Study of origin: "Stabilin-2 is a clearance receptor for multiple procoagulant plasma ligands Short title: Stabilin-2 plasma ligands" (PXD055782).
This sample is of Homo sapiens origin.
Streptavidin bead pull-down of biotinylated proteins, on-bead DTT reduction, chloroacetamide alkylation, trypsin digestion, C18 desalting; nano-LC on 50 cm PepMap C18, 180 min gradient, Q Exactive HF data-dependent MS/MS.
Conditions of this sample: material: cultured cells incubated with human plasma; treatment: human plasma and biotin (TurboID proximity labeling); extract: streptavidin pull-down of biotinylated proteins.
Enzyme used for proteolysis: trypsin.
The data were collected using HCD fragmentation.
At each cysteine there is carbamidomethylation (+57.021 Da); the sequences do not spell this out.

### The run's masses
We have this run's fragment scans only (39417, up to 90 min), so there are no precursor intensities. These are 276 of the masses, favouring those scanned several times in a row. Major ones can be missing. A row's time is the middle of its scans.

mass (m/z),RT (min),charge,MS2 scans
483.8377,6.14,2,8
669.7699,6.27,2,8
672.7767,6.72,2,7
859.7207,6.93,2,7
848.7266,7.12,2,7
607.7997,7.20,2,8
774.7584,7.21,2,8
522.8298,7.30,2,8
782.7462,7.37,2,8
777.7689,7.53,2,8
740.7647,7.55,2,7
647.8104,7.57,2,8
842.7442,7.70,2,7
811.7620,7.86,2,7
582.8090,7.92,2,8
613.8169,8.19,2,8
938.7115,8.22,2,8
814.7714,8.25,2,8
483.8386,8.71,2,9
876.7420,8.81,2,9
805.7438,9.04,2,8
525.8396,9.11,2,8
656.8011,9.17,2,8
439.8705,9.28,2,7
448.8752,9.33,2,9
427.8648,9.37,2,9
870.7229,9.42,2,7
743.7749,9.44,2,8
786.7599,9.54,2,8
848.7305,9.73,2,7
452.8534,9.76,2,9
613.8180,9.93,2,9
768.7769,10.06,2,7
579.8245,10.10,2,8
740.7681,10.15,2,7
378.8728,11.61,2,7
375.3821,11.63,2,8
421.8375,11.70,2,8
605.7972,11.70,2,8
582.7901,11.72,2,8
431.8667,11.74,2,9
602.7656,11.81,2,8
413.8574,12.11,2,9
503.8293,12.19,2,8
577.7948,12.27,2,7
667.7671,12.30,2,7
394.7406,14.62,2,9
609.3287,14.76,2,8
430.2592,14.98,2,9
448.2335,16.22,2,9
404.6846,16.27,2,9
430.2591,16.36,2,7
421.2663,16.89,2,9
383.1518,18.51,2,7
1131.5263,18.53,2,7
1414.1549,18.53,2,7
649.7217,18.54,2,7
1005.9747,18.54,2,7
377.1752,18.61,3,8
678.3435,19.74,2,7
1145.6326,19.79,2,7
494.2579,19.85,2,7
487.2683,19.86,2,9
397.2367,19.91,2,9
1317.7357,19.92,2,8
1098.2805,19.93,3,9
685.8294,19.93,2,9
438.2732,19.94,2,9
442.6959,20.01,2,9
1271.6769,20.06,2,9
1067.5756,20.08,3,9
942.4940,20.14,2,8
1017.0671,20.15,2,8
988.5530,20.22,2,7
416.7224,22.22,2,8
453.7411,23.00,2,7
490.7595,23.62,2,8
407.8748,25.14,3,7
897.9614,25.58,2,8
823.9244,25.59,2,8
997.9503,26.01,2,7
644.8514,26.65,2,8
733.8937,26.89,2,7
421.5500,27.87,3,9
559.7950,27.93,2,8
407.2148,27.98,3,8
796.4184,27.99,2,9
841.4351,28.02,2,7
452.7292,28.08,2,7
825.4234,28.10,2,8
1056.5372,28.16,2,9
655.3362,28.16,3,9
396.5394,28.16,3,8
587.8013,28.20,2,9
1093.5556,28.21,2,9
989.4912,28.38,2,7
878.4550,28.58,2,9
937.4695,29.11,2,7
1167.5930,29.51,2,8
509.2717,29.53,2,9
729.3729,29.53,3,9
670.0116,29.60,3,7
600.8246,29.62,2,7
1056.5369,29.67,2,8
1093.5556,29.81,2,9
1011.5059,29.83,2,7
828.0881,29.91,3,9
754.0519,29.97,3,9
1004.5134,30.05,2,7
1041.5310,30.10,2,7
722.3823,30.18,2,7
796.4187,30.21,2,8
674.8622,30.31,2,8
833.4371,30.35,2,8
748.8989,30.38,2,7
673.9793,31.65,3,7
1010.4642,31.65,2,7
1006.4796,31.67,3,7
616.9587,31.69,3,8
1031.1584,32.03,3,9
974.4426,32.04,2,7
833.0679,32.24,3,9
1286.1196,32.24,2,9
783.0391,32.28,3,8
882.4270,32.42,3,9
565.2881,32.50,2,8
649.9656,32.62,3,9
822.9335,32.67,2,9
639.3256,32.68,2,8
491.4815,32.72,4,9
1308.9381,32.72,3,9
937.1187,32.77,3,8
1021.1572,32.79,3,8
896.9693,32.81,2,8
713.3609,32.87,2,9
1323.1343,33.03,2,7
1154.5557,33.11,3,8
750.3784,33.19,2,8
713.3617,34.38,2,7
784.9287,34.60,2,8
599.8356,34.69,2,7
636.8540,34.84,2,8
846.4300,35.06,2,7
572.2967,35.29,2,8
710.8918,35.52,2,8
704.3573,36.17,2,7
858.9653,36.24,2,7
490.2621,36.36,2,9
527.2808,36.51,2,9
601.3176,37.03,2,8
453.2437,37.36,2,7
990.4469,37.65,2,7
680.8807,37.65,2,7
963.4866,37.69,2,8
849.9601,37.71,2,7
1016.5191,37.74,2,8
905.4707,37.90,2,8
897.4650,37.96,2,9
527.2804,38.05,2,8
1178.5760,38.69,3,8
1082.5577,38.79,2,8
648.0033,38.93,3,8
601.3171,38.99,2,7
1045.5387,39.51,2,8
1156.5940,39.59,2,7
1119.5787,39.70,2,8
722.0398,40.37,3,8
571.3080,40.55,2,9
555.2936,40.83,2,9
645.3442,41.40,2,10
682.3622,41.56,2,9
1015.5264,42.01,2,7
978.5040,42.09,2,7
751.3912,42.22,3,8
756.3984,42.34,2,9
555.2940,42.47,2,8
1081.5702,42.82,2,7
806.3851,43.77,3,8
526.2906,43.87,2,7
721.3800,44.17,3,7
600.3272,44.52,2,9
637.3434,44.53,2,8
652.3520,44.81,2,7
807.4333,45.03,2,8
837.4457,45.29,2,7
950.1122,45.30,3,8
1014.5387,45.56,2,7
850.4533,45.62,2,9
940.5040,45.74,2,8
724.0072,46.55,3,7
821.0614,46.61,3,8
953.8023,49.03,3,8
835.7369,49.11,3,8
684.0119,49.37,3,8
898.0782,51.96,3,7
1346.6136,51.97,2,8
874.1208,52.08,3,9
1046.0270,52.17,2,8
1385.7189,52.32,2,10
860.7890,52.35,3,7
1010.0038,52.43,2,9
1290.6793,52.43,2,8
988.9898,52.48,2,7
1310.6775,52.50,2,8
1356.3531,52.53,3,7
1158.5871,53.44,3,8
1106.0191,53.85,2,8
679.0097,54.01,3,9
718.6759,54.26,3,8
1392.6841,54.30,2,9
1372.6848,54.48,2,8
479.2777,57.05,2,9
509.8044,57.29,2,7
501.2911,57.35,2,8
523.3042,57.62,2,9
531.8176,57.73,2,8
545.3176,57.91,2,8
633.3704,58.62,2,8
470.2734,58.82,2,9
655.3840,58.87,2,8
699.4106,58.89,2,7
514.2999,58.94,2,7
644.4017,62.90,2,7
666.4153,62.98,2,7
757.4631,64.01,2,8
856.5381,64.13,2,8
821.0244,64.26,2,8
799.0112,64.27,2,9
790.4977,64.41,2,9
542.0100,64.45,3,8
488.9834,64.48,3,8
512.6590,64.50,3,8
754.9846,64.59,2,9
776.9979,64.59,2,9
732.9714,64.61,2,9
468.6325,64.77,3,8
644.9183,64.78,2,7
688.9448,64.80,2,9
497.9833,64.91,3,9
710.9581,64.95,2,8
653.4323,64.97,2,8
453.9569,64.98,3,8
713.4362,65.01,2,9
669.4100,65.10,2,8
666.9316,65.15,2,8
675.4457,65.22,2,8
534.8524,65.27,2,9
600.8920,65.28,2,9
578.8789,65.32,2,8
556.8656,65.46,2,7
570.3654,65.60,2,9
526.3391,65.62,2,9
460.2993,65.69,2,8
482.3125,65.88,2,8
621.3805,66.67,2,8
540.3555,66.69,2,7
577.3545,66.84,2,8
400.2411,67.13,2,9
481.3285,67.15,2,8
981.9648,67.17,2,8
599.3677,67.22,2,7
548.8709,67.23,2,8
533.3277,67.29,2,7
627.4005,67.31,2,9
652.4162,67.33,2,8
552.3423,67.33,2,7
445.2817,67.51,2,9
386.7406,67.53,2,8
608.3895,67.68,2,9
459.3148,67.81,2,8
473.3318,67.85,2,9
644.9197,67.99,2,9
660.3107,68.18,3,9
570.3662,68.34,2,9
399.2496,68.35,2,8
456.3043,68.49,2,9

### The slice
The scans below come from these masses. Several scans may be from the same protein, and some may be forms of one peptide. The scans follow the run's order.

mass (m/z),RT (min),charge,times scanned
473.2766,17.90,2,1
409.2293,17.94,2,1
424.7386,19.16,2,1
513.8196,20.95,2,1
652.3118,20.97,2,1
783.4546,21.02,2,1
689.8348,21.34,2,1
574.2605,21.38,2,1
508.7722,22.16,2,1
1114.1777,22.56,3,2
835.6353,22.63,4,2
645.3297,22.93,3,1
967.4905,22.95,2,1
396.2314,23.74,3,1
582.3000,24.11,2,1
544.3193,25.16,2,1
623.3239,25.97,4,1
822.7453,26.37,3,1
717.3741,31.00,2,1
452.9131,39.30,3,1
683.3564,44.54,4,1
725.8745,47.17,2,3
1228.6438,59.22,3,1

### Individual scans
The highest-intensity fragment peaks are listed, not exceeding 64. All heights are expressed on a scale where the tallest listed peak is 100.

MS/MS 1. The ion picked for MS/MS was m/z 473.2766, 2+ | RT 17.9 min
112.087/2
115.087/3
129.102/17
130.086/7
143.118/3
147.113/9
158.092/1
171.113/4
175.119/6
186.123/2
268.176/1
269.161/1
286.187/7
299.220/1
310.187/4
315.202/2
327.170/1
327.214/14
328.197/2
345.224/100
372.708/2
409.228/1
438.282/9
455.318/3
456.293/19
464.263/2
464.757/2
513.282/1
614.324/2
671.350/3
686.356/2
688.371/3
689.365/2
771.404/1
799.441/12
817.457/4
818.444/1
Possible peptides:
1. LNRETGKK (firm)
Protein: E3 ubiquitin-protein ligase RBBP6 (RBBP6, Q7Z6E9)
Peak assignments:
y1 147.11
b4 513.28
b5 614.32
b6 671.35
b7 799.44
y1-H2O 129.10
y1-NH3 130.09
y3-NH3 315.20
b6-H2O 2+ 327.17
precursor-NH3 2+ 464.76
immonium R-NH3 112.09

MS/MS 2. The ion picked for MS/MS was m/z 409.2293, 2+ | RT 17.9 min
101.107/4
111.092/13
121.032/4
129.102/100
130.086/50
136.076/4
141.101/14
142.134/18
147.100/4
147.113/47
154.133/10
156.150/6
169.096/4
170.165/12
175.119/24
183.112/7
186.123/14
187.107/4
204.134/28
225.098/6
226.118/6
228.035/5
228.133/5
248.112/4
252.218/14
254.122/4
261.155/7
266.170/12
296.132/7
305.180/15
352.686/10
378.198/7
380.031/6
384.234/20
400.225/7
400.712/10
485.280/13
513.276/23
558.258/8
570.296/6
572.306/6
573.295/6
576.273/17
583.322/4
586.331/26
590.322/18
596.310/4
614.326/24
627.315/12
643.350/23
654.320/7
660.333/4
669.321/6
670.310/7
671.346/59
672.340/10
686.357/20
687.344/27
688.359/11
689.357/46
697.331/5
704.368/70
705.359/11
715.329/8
Against scan 1, this peptide measures about 128.09 Da lighter. Shared peaks include that scan's b4, b5, b6 and y1.
Possible peptides:
1. LNRETGK (firm)
Protein: E3 ubiquitin-protein ligase RBBP6 (RBBP6, Q7Z6E9)
Peak assignments:
y1 147.11
y2 204.13
y3 305.18
y5 590.32
y6 704.37
y6 2+ 352.69
b2 228.13
b3 384.23
b4 513.28
b5 614.33
b6 671.35
y1-H2O 129.10
y1-NH3 130.09
y2-H2O 186.12
y2-NH3 187.11
y5-H2O 572.31
y5-NH3 573.30
y6-H2O 686.36
y6-NH3 687.34
b5-H2O 596.31
b6-NH3 654.32
a4 485.28
a5 586.33
a6 643.35
precursor-H2O 2+ 400.23
precursor-NH3 2+ 400.71
immonium K 101.11

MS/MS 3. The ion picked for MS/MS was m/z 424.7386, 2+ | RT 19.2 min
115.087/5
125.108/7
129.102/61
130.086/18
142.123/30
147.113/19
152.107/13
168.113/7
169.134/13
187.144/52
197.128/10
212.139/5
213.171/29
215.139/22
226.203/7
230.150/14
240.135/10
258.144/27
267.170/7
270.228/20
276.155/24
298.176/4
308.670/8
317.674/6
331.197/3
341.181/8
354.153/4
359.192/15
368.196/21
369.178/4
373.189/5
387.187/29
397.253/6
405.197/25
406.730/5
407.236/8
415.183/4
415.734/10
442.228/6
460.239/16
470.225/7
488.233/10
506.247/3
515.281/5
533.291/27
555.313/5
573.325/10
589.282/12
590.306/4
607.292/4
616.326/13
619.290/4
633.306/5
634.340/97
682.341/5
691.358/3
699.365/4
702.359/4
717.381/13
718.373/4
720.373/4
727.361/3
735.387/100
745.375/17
Possible peptides:
1. LTTKEEK (firm)
Protein: E3 ubiquitin-protein ligase RBBP6 (RBBP6, Q7Z6E9)
Peak assignments:
y1 147.11
y2 276.16
y3 405.20
y4 533.29
y5 634.34
y5 2+ 317.67
y6 735.39
y6 2+ 368.20
b2 215.14
b5 573.33
b6 702.36
y1-H2O 129.10
y1-NH3 130.09
y2-H2O 258.14
y3-H2O 387.19
y4-H2O 515.28
y5-H2O 616.33
y5-H2O 2+ 308.67
y6-H2O 717.38
y6-H2O 2+ 359.19
b2-H2O 197.13
b3-H2O 298.18
b5-H2O 555.31
a2 187.14
precursor-H2O 2+ 415.73
int. TK-H2O 212.14
int. TK 230.15
int. TTK 331.20
int. TTKE 460.24
int. TKEE 488.23

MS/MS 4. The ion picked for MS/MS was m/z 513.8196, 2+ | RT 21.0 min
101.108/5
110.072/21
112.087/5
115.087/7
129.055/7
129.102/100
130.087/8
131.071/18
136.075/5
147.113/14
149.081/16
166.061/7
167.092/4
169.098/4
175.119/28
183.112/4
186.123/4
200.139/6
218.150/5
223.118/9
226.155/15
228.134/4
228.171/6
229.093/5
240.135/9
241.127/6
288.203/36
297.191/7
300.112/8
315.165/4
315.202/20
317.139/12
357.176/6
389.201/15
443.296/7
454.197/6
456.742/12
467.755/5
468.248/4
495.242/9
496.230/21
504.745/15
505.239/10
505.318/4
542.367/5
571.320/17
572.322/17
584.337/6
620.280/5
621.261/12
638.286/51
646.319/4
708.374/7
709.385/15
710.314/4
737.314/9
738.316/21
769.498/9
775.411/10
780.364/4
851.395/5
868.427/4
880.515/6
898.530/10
Possible peptides:
1. KENIVKPAK (good)
Protein: E3 ubiquitin-protein ligase RBBP6 (RBBP6, Q7Z6E9)
Peak assignments:
y1 147.11
y2 218.15
y3 315.20
y4 443.30
y5 542.37
y7 769.50
y8 898.53
b5 584.34
b8 880.52
y1-H2O 129.10
y1-NH3 130.09
y2-H2O 200.14
y3-H2O 297.19
b2-H2O 240.14
b4-NH3 468.25
a1 101.11

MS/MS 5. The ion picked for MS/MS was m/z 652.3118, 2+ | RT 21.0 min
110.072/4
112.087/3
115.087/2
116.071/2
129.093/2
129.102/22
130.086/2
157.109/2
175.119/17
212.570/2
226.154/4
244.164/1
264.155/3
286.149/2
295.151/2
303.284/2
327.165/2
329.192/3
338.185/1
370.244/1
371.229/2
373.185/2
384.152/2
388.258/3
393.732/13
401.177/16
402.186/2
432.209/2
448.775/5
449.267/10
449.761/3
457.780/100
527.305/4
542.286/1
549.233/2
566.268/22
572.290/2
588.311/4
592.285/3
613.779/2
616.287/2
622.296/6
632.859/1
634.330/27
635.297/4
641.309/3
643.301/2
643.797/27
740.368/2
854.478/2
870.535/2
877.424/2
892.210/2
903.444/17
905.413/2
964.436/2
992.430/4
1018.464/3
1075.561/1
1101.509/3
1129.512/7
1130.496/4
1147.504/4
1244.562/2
Possible peptides:
1. REDYVGGQSHR (firm)
Protein: E3 ubiquitin-protein ligase RBBP6 (RBBP6, Q7Z6E9)
Peak assignments:
y1 175.12
y6 641.31
y7 740.37
y8 903.44
y9 1018.46
y10 1147.50
b2 286.15
b3 401.18
b8 905.41
b9 992.43
b10 1129.51
y1-H2O 157.11
y2-NH3 295.15
y5-H2O 566.27
y10-NH3 1130.50
b3-NH3 384.15
a3 373.19
a10 1101.51
precursor-H2O 2+ 643.30
precursor-NH3 2+ 643.80
immonium H 110.07
immonium R-NH3 112.09

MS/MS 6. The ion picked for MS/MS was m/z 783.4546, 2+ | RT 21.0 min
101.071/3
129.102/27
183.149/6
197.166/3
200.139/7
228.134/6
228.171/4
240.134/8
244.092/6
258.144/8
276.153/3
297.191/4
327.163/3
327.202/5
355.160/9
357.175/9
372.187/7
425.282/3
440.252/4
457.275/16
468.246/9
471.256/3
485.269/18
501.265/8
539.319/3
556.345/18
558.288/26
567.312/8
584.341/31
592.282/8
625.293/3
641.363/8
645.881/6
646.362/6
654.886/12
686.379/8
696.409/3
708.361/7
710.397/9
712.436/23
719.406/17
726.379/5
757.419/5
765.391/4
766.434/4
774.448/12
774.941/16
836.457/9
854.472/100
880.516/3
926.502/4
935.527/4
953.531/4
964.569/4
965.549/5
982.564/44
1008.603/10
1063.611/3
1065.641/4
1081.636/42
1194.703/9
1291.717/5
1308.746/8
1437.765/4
Relative to scan 4, this peptide measures about 539.27 Da heavier. The peaks in common include that scan's b5 and b8. Moved by the same mass: scan 4's y1 to 686.38 (y6 here), y2 to 757.42 (y7 here), y3 to 854.47 (y8 here), y4 to 982.56 (y9 here), y5 to 1081.64 (y10 here).
Possible peptides:
1. KENIVKPAKGPQEK (firm)
Protein: E3 ubiquitin-protein ligase RBBP6 (RBBP6, Q7Z6E9)
Peak assignments:
y2 276.15
y4 501.27
y5 558.29
y6 686.38
y7 757.42
y8 854.47
y9 982.56
y10 1081.64
y11 1194.70
y12 1308.75
y12 2+ 654.89
y13 2+ 719.41
b2 258.14
b3 372.19
b4 485.27
b5 584.34
b6 712.44
b8 880.52
b9 1008.60
b10 1065.64
b12 2+ 645.88
b13 2+ 710.40
y1-H2O 129.10
y8-H2O 836.46
y9-H2O 964.57
y9-NH3 965.55
y10-H2O 1063.61
y12-NH3 1291.72
y12-NH3 2+ 646.36
b2-H2O 240.13
b3-NH3 355.16
b4-NH3 468.25
b5-NH3 567.31
a4 457.28
a5 556.35
precursor-H2O 2+ 774.45
precursor-NH3 2+ 774.94
int. AK 200.14
int. NI 228.13
int. VK 228.17
int. EN 244.09
int. KPA 297.19
int. NIV 327.20
int. ENI 357.18
immonium Q 101.07

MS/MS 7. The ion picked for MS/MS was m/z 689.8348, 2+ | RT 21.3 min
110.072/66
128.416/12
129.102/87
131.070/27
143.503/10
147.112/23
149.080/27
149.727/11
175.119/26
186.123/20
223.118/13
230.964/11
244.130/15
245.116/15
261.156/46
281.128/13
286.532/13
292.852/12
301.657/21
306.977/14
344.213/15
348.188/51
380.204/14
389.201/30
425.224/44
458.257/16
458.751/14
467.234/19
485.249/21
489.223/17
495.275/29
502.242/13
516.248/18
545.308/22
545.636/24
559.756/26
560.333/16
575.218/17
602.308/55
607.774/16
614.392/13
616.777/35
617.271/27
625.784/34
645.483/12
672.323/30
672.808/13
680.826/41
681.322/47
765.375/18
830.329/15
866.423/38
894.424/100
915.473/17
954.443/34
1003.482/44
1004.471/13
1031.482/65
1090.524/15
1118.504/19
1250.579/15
Possible peptides:
1. PGGGRPGWEHSNK (firm)
Protein: E3 ubiquitin-protein ligase RBBP6 (RBBP6, Q7Z6E9)
Peak assignments:
y1 147.11
y2 261.16
y3 348.19
y4 485.25
y8 954.44
b5 425.22
b8 765.38
b9 894.42
b10 1031.48
b10 2+ 516.25
b11 1118.50
b11 2+ 559.76
b12 2+ 616.78
y1-H2O 129.10
y2-NH3 244.13
y4-H2O 467.23
b12-H2O 2+ 607.77
a9 866.42
a10 1003.48
a11 1090.52
precursor-H2O 2+ 680.83
precursor-NH3 2+ 681.32
immonium H 110.07

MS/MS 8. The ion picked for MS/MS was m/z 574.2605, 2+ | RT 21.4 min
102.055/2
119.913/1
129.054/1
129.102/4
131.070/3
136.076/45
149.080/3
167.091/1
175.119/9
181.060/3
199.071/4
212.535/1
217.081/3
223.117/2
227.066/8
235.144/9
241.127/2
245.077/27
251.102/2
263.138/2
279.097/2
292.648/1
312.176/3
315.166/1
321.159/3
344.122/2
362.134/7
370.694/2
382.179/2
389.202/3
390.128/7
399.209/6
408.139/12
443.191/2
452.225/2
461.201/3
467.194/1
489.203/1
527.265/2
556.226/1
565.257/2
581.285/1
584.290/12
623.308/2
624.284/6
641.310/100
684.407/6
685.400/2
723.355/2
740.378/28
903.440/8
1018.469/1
Compared with scan 5, this peptide measures about 156.10 Da lighter. Shared peaks include that scan's y1, y6, y7, y8 and y9. Moved by the same mass: that scan's b3 to 245.08 (b2 here).
Possible peptides:
1. EDYVGGQSHR (firm)
Protein: E3 ubiquitin-protein ligase RBBP6 (RBBP6, Q7Z6E9)
Peak assignments:
y1 175.12
y2 312.18
y3 399.21
y4 527.27
y5 584.29
y5 2+ 292.65
y6 641.31
y6 2+ 321.16
y7 740.38
y7 2+ 370.69
y8 903.44
y8 2+ 452.23
y9 1018.47
b2 245.08
b3 408.14
y3-NH3 382.18
y6-NH3 624.28
y7-NH3 723.36
b2-H2O 227.07
b3-H2O 390.13
b4-H2O 489.20
a1 102.06
a2 217.08
precursor-H2O 2+ 565.26
int. YV-CO 235.14
int. DY-CO 251.10
int. YV 263.14
int. DY 279.10
immonium Y 136.08

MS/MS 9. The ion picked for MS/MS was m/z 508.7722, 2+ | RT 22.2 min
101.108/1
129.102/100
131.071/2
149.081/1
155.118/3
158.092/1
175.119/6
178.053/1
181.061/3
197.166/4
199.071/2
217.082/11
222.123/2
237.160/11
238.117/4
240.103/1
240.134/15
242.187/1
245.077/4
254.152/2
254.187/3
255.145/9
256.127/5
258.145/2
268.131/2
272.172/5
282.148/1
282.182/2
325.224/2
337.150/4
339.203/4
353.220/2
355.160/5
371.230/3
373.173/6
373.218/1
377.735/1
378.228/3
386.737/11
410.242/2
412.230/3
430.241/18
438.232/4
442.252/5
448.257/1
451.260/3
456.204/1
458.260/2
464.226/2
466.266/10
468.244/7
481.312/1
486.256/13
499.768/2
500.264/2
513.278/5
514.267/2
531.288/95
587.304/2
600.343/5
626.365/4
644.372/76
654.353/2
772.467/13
Possible peptides:
1. DEKITGTPR (firm)
Protein: E3 ubiquitin-protein ligase RBBP6 (RBBP6, Q7Z6E9)
Peak assignments:
y1 175.12
y2 272.17
y3 373.22
y4 430.24
y5 531.29
y6 644.37
y7 772.47
y7 2+ 386.74
y8 2+ 451.26
b2 245.08
b3 373.17
b4 486.26
b5 587.30
y1-NH3 158.09
y2-NH3 255.15
y4-H2O 412.23
y5-H2O 513.28
y5-NH3 514.27
y6-H2O 626.37
y7-H2O 2+ 377.74
y7-NH3 2+ 378.23
y8-H2O 2+ 442.25
b3-H2O 355.16
b4-H2O 468.24
a2 217.08
a4 458.26
precursor-H2O 2+ 499.77
precursor-NH3 2+ 500.26
int. GTP-H2O 238.12
int. EK-H2O 240.13
int. KI 242.19
int. GTP 256.13
int. EK 258.15
int. EKI-H2O 353.22
int. EKI 371.23
immonium K 101.11

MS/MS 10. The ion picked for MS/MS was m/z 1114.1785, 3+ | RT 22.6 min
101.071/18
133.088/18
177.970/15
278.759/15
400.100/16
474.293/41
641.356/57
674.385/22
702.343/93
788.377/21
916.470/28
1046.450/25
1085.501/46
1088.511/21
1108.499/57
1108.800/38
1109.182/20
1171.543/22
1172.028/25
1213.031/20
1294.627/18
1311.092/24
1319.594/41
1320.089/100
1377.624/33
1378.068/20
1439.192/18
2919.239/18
Possible peptides:
1. VSQGSKDPAEGDGAQ[Deamidated]PEETPRDGDKPEETQGK (tentative)
Protein: Neutral alpha-glucosidase AB (GANAB, Q14697), if the peptide is right
Peak assignments:
y7 788.38
y8 916.47
y10 1088.51
y20 2+ 1085.50
y25 2+ 1320.09
y26 2+ 1377.62
b7 702.34
b12 1171.54
b24 2+ 1213.03
y25-H2O 2+ 1311.09
precursor-NH3 3+ 1108.50
immonium Q 101.07

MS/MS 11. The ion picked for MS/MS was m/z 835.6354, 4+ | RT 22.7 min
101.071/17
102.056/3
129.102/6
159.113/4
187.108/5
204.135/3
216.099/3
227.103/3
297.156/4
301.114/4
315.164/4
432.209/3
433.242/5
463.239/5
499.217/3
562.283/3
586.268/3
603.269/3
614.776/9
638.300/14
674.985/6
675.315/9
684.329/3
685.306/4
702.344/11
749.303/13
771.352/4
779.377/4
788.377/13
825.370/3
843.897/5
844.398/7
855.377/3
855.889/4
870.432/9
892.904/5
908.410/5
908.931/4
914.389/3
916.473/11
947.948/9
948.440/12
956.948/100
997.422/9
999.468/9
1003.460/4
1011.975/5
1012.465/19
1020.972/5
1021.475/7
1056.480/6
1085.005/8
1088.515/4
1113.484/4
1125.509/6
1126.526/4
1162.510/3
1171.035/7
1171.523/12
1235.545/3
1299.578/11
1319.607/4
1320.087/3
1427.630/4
Possible peptides:
1. VSQGSKDPAEGDGAQPEETPRDGDKPEETQGK (firm)
Protein: Neutral alpha-glucosidase AB (GANAB, Q14697)
Peak assignments:
y2 204.14
y4 433.24
y5 562.28
y7 788.38
y8 916.47
y10 1088.52
y14 2+ 779.38
y15 2+ 843.90
y16 2+ 908.41
y17 2+ 956.95
y17 3+ 638.30
y18 2+ 1020.97
y20 2+ 1085.01
y22 2+ 1171.04
y23 2+ 1235.55
y25 2+ 1319.61
b2 187.11
b3 315.16
b7 702.34
b9 870.43
b10 999.47
b11 1056.48
b12 1171.52
b12 2+ 586.27
b13 2+ 614.78
b14 1299.58
b15 1427.63
b22 2+ 1126.53
b29 3+ 1003.46
y1-H2O 129.10
y7-NH3 771.35
y17-H2O 2+ 947.95
y17-NH3 2+ 948.44
y18-H2O 2+ 1011.98
y18-NH3 2+ 1012.47
y22-NH3 2+ 1162.51
b3-H2O 297.16
b7-H2O 684.33
b7-NH3 685.31
a2 159.11
int. SQ 216.10
int. PE 227.10
int. GDGA 301.11
immonium Q 101.07
immonium E 102.06
y15 2+ M+1 844.40
y18 2+ M+1 1021.48

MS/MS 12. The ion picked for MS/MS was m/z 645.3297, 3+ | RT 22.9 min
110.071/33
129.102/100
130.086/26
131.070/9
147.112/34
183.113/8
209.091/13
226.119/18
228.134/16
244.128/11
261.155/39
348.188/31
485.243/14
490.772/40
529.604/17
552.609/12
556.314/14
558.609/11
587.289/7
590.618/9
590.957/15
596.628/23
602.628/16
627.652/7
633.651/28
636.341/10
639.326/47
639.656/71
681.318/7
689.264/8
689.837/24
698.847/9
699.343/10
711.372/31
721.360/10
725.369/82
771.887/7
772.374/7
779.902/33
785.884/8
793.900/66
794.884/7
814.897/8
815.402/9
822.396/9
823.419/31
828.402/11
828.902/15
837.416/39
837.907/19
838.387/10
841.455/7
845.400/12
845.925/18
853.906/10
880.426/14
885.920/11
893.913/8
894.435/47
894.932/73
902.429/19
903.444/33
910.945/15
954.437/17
Against scan 7, the neutral mass is about 555.31 Da heavier. Shared peaks include scan 7's y1, y2, y3, y4 and y8. Moved by the same mass, divided by the ion's charge: scan 7's b10 2+ to 793.90 (b15 2+ here), b11 2+ to 837.42 (b16 2+ here), b12 2+ to 894.44 (b17 2+ here).
Possible peptides:
1. INTARPGGGRPGWEHSNK (good)
Protein: E3 ubiquitin-protein ligase RBBP6 (RBBP6, Q7Z6E9)
Peak assignments:
y1 147.11
y2 261.16
y3 348.19
y4 485.24
y8 954.44
y13 2+ 689.84
y17 2+ 910.95
b2 228.13
b5 556.31
b10 2+ 490.77
b14 2+ 725.37
b15 2+ 793.90
b16 2+ 837.42
b17 2+ 894.44
y1-H2O 129.10
y1-NH3 130.09
y2-NH3 244.13
y13-NH3 2+ 681.32
y15-NH3 2+ 794.88
y17-NH3 2+ 902.43
b6-NH3 636.34
b16-H2O 2+ 828.40
b16-NH3 2+ 828.90
b17-NH3 2+ 885.92
precursor-H2O 3+ 639.33
precursor-NH3 3+ 639.66
immonium H 110.07
b17 2+ M+1 894.93

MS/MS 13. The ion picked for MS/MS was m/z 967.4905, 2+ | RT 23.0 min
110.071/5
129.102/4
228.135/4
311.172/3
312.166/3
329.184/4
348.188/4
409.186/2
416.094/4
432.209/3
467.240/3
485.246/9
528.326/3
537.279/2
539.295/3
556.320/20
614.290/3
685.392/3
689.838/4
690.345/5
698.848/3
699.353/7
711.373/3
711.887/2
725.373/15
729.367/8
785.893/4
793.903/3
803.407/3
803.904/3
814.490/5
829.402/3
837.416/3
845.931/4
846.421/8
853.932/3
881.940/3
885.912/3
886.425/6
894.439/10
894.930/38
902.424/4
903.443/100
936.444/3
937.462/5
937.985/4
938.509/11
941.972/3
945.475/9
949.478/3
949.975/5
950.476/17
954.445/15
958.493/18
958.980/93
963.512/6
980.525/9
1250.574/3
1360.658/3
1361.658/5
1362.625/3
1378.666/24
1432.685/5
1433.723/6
Same neutral mass as scan 12, in a different charge state and at about the same time. Shared peaks include that scan's b14 2+, b15 2+, b16 2+, b17 2+, y3, y4, y8 and y13 2+.
Possible peptides:
1. INTARPGGGRPGWEHSNK (firm)
Protein: E3 ubiquitin-protein ligase RBBP6 (RBBP6, Q7Z6E9)
Peak assignments:
y3 348.19
y4 485.25
y5 614.29
y8 954.45
y13 1378.67
y13 2+ 689.84
y15 2+ 803.41
y16 2+ 853.93
b2 228.14
b3 329.18
b5 556.32
b11 2+ 539.30
b14 2+ 725.37
b15 2+ 793.90
b16 2+ 837.42
b17 2+ 894.44
y1-H2O 129.10
y4-H2O 467.24
y8-H2O 936.44
y13-H2O 1360.66
y17-NH3 2+ 902.42
b3-H2O 311.17
b10-NH3 963.51
a5 528.33
precursor-H2O 2+ 958.49
precursor-NH3 2+ 958.98
immonium H 110.07
y13 2+ M+1 690.35
y15 2+ M+1 803.90

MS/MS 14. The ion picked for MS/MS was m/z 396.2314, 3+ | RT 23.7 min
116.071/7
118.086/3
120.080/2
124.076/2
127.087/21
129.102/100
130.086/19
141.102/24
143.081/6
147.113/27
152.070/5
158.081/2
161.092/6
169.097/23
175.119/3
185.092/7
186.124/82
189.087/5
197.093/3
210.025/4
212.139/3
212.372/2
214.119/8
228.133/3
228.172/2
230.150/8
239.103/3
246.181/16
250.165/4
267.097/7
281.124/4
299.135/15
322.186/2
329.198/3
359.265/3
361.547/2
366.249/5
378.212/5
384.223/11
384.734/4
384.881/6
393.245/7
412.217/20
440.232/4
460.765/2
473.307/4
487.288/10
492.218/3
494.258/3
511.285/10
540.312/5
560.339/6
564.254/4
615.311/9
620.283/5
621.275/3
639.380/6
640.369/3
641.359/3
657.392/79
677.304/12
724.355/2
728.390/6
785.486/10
Possible peptides:
1. NVSTKPSNIVK (firm)
Protein: E3 ubiquitin-protein ligase RBBP6 (RBBP6, Q7Z6E9)
Peak assignments:
y1 147.11
y2 246.18
y3 359.27
y4 473.31
y5 560.34
y6 657.39
y6 2+ 329.20
y7 785.49
y7 2+ 393.25
y9 2+ 487.29
b2 214.12
y1-H2O 129.10
y1-NH3 130.09
y2-H2O 228.17
y6-H2O 639.38
y6-NH3 640.37
y7-NH3 2+ 384.73
b2-NH3 197.09
a2 186.12
int. ST-CO 161.09
int. PS 185.09
int. ST 189.09
int. TK-H2O 212.14
int. NI 228.13
int. TK 230.15
int. PSN-H2O 281.12
int. PSN 299.14
int. PSNI 412.22
int. PSNIV 511.29

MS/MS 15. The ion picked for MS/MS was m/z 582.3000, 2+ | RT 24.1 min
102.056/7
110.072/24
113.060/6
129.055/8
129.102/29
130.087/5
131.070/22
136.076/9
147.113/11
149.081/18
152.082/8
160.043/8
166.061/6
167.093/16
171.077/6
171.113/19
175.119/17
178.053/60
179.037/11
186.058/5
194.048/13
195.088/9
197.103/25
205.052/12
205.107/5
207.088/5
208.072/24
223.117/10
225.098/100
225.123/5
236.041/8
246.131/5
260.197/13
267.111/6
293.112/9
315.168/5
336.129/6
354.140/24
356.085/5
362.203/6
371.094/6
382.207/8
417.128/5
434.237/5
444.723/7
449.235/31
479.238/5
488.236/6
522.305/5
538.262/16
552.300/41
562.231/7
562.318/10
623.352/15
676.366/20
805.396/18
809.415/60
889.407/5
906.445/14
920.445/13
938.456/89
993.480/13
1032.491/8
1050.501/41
Possible peptides:
1. IGSTENISNTK (firm)
Protein: E3 ubiquitin-protein ligase RBBP6 (RBBP6, Q7Z6E9)
Peak assignments:
y1 147.11
y3 362.20
y4 449.24
y5 562.32
y6 676.37
y7 805.40
y8 906.45
y9 993.48
y10 1050.50
b2 171.11
b5 488.24
y1-H2O 129.10
y1-NH3 130.09
y8-H2O 2+ 444.72
y10-H2O 1032.49
int. NIS 315.17
immonium E 102.06
Probable co-eluting peptide: SHEGETAYIR (2+, m/z 581.78): y1 175.12, b2 225.10, b3 354.14, y4 522.31, y5 623.35, y7 809.42, y8 938.46

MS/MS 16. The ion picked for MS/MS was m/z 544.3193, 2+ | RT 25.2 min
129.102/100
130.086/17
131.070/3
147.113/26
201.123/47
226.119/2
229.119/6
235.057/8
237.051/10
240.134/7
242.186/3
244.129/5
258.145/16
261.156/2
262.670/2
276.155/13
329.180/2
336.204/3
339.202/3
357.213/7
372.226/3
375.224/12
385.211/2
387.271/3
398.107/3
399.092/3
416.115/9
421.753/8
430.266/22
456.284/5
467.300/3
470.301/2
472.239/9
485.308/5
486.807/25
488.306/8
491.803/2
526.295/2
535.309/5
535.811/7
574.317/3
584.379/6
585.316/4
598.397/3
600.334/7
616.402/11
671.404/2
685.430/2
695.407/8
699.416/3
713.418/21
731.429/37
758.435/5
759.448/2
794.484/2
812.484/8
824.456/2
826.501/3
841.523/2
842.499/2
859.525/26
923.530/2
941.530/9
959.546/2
Possible peptides:
1. DLKDKIVEK (firm)
Protein: E3 ubiquitin-protein ligase RBBP6 (RBBP6, Q7Z6E9)
Peak assignments:
y1 147.11
y2 276.16
y3 375.22
y4 488.31
y5 616.40
y6 731.43
y7 859.53
y7 2+ 430.27
y8 2+ 486.81
b2 229.12
b3 357.21
b4 472.24
b5 600.33
b6 713.42
b7 812.48
b8 941.53
y1-H2O 129.10
y1-NH3 130.09
y2-H2O 258.15
y4-H2O 470.30
y5-H2O 598.40
y7-NH3 842.50
y7-NH3 2+ 421.75
b3-H2O 339.20
b6-H2O 695.41
b7-H2O 794.48
a2 201.12
precursor-NH3 2+ 535.81
int. LK 242.19
int. KD 244.13
int. KDK 372.23
int. DKIV 456.28
int. LKDK 485.31

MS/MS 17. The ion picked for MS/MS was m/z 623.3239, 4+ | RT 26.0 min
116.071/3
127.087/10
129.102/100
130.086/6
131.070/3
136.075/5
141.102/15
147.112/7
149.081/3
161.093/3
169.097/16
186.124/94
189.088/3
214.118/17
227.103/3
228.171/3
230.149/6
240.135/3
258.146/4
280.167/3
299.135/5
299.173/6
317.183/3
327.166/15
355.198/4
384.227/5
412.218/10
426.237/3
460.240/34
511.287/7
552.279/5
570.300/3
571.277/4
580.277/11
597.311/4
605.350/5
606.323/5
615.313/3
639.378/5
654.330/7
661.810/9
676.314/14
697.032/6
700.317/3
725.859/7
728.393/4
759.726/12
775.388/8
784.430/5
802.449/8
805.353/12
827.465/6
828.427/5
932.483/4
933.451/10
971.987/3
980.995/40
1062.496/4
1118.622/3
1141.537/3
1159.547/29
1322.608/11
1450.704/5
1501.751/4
Compared with scan 14, the neutral mass is about 1303.59 Da heavier. Shared peaks include scan 14's b2 and y1. Moved by the same mass, divided by the ion's charge: scan 14's y6 2+ to 981.00 (y17 2+ here).
Possible peptides:
1. NVSTKPSNIVKYPEKESEPSEK (firm)
Protein: E3 ubiquitin-protein ligase RBBP6 (RBBP6, Q7Z6E9)
Peak assignments:
y1 147.11
y4 460.24
y6 676.31
y7 805.35
y8 933.45
y9 1062.50
y10 1159.55
y10 2+ 580.28
y11 1322.61
y11 2+ 661.81
y12 1450.70
y12 2+ 725.86
y13 2+ 775.39
y17 2+ 981.00
y17 3+ 654.33
y18 3+ 697.03
y20 3+ 759.73
b2 214.12
b8 828.43
y1-H2O 129.10
y1-NH3 130.09
y2-H2O 258.15
y5-H2O 571.28
y10-H2O 1141.54
y17-H2O 2+ 971.99
a2 186.12
int. ST-CO 161.09
int. ST 189.09
int. PE 227.10
int. VK 228.17
int. TK 230.15
int. PSN 299.14
int. STK-H2O 299.17
int. STK 317.18
int. PEK 355.20
int. PSNI 412.22
int. PSNIV 511.29
int. PSNIVK 639.38
int. PEKESE 700.32
immonium Y 136.08

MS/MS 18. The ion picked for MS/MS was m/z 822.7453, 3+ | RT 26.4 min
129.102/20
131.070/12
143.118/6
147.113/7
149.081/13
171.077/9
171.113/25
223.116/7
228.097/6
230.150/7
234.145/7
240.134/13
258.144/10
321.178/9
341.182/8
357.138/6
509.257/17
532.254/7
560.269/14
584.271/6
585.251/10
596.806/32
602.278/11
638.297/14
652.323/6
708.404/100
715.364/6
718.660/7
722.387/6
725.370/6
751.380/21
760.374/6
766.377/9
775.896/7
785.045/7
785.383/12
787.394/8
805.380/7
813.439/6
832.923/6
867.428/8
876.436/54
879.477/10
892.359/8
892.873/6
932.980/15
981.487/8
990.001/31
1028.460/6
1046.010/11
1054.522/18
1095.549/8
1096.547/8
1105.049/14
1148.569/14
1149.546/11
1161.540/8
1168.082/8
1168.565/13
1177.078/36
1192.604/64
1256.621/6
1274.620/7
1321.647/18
Possible peptides:
1. IGSTENISNTKEPSEKLESTSSK (firm)
Protein: E3 ubiquitin-protein ligase RBBP6 (RBBP6, Q7Z6E9)
Peak assignments:
y1 147.11
y2 234.15
y3 321.18
y5 509.26
y6 638.30
y7 751.38
y8 879.48
y10 1095.55
y11 1192.60
y11 2+ 596.81
y12 1321.65
y13 2+ 725.37
y14 2+ 775.90
y15 2+ 832.92
y16 2+ 876.44
y17 2+ 932.98
y18 2+ 990.00
y19 2+ 1054.52
y20 2+ 1105.05
y21 2+ 1148.57
y22 2+ 1177.08
y22 3+ 785.05
b2 171.11
b3 258.14
b6 602.28
b7 715.36
b12 1274.62
y1-H2O 129.10
y12-H2O 2+ 652.32
y16-H2O 2+ 867.43
y18-NH3 2+ 981.49
y19-NH3 2+ 1046.01
y22-NH3 2+ 1168.57
b3-H2O 240.13
b4-H2O 341.18
b6-H2O 584.27
b6-NH3 585.25
b12-H2O 1256.62
a2 143.12
a3 230.15
y22 3+ M+1 785.38
y10 M+1 1096.55

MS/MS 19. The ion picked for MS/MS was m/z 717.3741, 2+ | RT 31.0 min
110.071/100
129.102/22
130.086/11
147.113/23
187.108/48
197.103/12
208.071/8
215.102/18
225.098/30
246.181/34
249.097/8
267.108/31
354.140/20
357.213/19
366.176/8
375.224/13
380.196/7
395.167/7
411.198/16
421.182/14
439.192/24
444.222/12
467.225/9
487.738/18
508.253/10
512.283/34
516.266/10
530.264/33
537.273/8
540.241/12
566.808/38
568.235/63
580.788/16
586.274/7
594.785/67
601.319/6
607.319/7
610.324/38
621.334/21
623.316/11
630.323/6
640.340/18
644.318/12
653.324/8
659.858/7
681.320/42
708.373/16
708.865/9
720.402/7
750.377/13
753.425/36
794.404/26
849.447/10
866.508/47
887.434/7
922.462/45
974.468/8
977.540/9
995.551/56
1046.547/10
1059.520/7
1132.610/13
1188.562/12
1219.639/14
Possible peptides:
1. DVSHEIIQHEVK (firm)
Protein: E3 ubiquitin-protein ligase RBBP6 (RBBP6, Q7Z6E9)
Peak assignments:
y1 147.11
y2 246.18
y3 375.22
y4 512.28
y5 640.34
y6 753.43
y7 866.51
y8 995.55
y9 1132.61
y9 2+ 566.81
y10 1219.64
y10 2+ 610.32
y11 2+ 659.86
b2 215.10
b4 439.19
b5 568.24
b6 681.32
b7 794.40
b8 922.46
b9 1059.52
b9 2+ 530.26
b10 1188.56
b10 2+ 594.79
b11 2+ 644.32
y1-H2O 129.10
y1-NH3 130.09
y3-H2O 357.21
y5-NH3 623.32
y8-H2O 977.54
y10-H2O 2+ 601.32
b4-H2O 421.18
b10-NH3 2+ 586.27
a2 187.11
a4 411.20
a5 540.24
a6 653.32
precursor-H2O 2+ 708.37
precursor-NH3 2+ 708.87
int. SH-CO 197.10
int. SH 225.10
int. HE-H2O 249.10
int. HE 267.11
int. SHE 354.14
int. HEV 366.18
int. HEI 380.20
int. QHE 395.17
int. SHEI 467.23
int. IQHE 508.25
immonium H 110.07

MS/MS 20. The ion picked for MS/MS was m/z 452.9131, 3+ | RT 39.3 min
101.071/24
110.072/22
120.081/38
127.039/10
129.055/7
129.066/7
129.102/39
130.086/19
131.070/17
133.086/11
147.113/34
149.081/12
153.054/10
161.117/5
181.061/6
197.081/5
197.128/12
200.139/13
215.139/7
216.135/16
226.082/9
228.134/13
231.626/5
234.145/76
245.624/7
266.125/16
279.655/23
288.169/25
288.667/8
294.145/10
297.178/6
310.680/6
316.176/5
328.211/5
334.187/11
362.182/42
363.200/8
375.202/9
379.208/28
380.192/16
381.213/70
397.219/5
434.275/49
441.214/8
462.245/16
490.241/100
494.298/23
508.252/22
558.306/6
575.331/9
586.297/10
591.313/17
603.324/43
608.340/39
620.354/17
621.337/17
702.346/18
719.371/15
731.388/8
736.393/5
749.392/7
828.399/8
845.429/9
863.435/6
Possible peptides:
1. ELHQLQNLFSK (firm)
Protein: GPI ethanolamine phosphate transferase 3, catalytic subunit (PIGO, Q8TEQ8)
Peak assignments:
y1 147.11
y2 234.15
y3 381.21
y4 494.30
y5 608.34
y6 736.39
b3 380.19
b4 508.25
b5 621.34
b6 749.39
b6 2+ 375.20
b7 863.44
y1-H2O 129.10
y1-NH3 130.09
y2-H2O 216.14
y3-H2O 363.20
y5-NH3 591.31
y6-NH3 719.37
b3-H2O 362.18
b4-H2O 490.24
b4-H2O 2+ 245.62
b5-H2O 603.32
b6-H2O 731.39
b7-H2O 845.43
a2 215.14
int. NL-CO 200.14
int. NL 228.13
int. HQ 266.13
int. LHQ 379.21
immonium Q 101.07
immonium H 110.07
immonium F 120.08

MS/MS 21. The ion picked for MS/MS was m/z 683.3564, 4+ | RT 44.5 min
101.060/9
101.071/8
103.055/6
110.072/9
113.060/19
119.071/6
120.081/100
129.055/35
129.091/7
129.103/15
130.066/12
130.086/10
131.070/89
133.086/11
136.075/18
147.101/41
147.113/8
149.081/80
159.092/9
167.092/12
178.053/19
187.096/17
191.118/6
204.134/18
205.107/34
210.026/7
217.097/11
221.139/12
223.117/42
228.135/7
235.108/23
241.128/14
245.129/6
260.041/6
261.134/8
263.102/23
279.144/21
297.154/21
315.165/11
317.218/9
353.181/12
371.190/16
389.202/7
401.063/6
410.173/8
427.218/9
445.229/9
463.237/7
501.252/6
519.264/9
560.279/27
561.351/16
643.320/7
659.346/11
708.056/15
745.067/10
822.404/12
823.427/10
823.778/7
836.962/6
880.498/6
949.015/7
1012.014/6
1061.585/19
Possible peptides:
1. FDFAQPQHSHVPREPPVSLPFLGK (good)
Protein: GPI ethanolamine phosphate transferase 3, catalytic subunit (PIGO, Q8TEQ8)
Peak assignments:
y1 147.11
y2 204.13
y3 317.22
y16 2+ 880.50
y17 2+ 949.02
y19 2+ 1061.59
y19 3+ 708.06
b2 263.10
b3 410.17
y1-H2O 129.10
y1-NH3 130.09
a2 235.11
int. AQP 297.15
immonium Q 101.07
immonium H 110.07
immonium F 120.08

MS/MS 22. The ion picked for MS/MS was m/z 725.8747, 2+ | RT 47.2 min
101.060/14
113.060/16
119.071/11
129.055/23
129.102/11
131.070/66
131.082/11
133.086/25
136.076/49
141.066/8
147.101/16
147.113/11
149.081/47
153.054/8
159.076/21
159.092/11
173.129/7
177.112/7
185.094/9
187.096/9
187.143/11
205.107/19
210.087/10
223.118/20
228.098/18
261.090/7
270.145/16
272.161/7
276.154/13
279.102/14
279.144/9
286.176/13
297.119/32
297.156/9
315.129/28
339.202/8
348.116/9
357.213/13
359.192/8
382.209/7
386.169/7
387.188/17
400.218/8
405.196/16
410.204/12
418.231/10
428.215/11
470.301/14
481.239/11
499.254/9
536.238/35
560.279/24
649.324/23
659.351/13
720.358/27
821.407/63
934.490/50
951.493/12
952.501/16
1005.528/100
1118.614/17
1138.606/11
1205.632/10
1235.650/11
Possible peptides:
1. GTSSIAITALMEEK (firm)
Protein: E3 ubiquitin-protein ligase RBBP6 (RBBP6, Q7Z6E9)
Peak assignments:
y1 147.11
y2 276.15
y3 405.20
y4 536.24
y5 649.32
y6 720.36
y7 821.41
y8 934.49
y9 1005.53
y10 1118.61
y11 1205.63
b2 159.08
y1-H2O 129.10
y3-H2O 387.19
b2-H2O 141.07
b3-H2O 228.10
b4-H2O 315.13
b5-H2O 428.22
b6-H2O 499.25
a2 131.08
int. ME 261.09
int. SIA 272.16
int. AIT 286.18
int. AITA 357.21
int. SSIA 359.19

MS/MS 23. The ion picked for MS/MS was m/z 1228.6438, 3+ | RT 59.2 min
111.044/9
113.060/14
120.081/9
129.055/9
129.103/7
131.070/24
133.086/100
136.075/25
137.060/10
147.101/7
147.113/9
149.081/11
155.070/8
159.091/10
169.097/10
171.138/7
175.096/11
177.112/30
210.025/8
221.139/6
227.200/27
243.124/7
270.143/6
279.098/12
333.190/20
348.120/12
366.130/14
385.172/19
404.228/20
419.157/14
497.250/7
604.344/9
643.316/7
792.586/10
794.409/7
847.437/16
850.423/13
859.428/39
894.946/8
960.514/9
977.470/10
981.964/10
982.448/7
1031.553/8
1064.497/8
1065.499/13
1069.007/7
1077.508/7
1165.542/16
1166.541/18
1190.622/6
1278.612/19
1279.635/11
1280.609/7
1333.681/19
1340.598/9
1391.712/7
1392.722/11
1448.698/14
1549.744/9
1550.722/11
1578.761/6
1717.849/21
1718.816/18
Possible peptides: no confident match

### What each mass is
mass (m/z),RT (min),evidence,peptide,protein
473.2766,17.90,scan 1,LNRETGKK,RBBP6
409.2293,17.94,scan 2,LNRETGK,RBBP6
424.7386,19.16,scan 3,LTTKEEK,RBBP6
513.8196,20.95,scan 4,KENIVKPAK,RBBP6
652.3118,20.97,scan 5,REDYVGGQSHR,RBBP6
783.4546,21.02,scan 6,KENIVKPAKGPQEK,RBBP6
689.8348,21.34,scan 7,PGGGRPGWEHSNK,RBBP6
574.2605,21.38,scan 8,EDYVGGQSHR,RBBP6
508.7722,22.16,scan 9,DEKITGTPR,RBBP6
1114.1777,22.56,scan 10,VSQGSKDPAEGDGAQ[Deamidated]PEETPRDGDKPEETQGK (only a guess),"GANAB, if the peptide is right"
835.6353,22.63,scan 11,VSQGSKDPAEGDGAQPEETPRDGDKPEETQGK,GANAB
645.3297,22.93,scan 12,INTARPGGGRPGWEHSNK,RBBP6
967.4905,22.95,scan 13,INTARPGGGRPGWEHSNK,RBBP6
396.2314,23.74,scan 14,NVSTKPSNIVK,RBBP6
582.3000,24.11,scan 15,IGSTENISNTK,RBBP6
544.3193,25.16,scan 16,DLKDKIVEK,RBBP6
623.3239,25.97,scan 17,NVSTKPSNIVKYPEKESEPSEK,RBBP6
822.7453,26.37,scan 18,IGSTENISNTKEPSEKLESTSSK,RBBP6
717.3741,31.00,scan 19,DVSHEIIQHEVK,RBBP6
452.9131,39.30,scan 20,ELHQLQNLFSK,PIGO
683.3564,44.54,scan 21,FDFAQPQHSHVPREPPVSLPFLGK,PIGO
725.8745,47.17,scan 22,GTSSIAITALMEEK,RBBP6
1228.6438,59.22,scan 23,unknown,-

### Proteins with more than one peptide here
- Scans 1, 2, 3, 4, 5, 6, 7, 8, 9, 12, 13, 14, 15, 16, 17, 18, 19 and 22: 17 peptides of E3 ubiquitin-protein ligase RBBP6 (RBBP6, Q7Z6E9). These scans cover residues 449-462, 493-510, 880-890, 1031-1044, 1081-1089, 1123-1129, 1211-1241, 1351-1372, 1379-1390 and 1664-1672 of its 1792 residues.
- Scans 20 and 21: 2 peptides of GPI ethanolamine phosphate transferase 3, catalytic subunit (PIGO, Q8TEQ8). These scans cover residues 80-103 and 392-402 of its 1089 residues.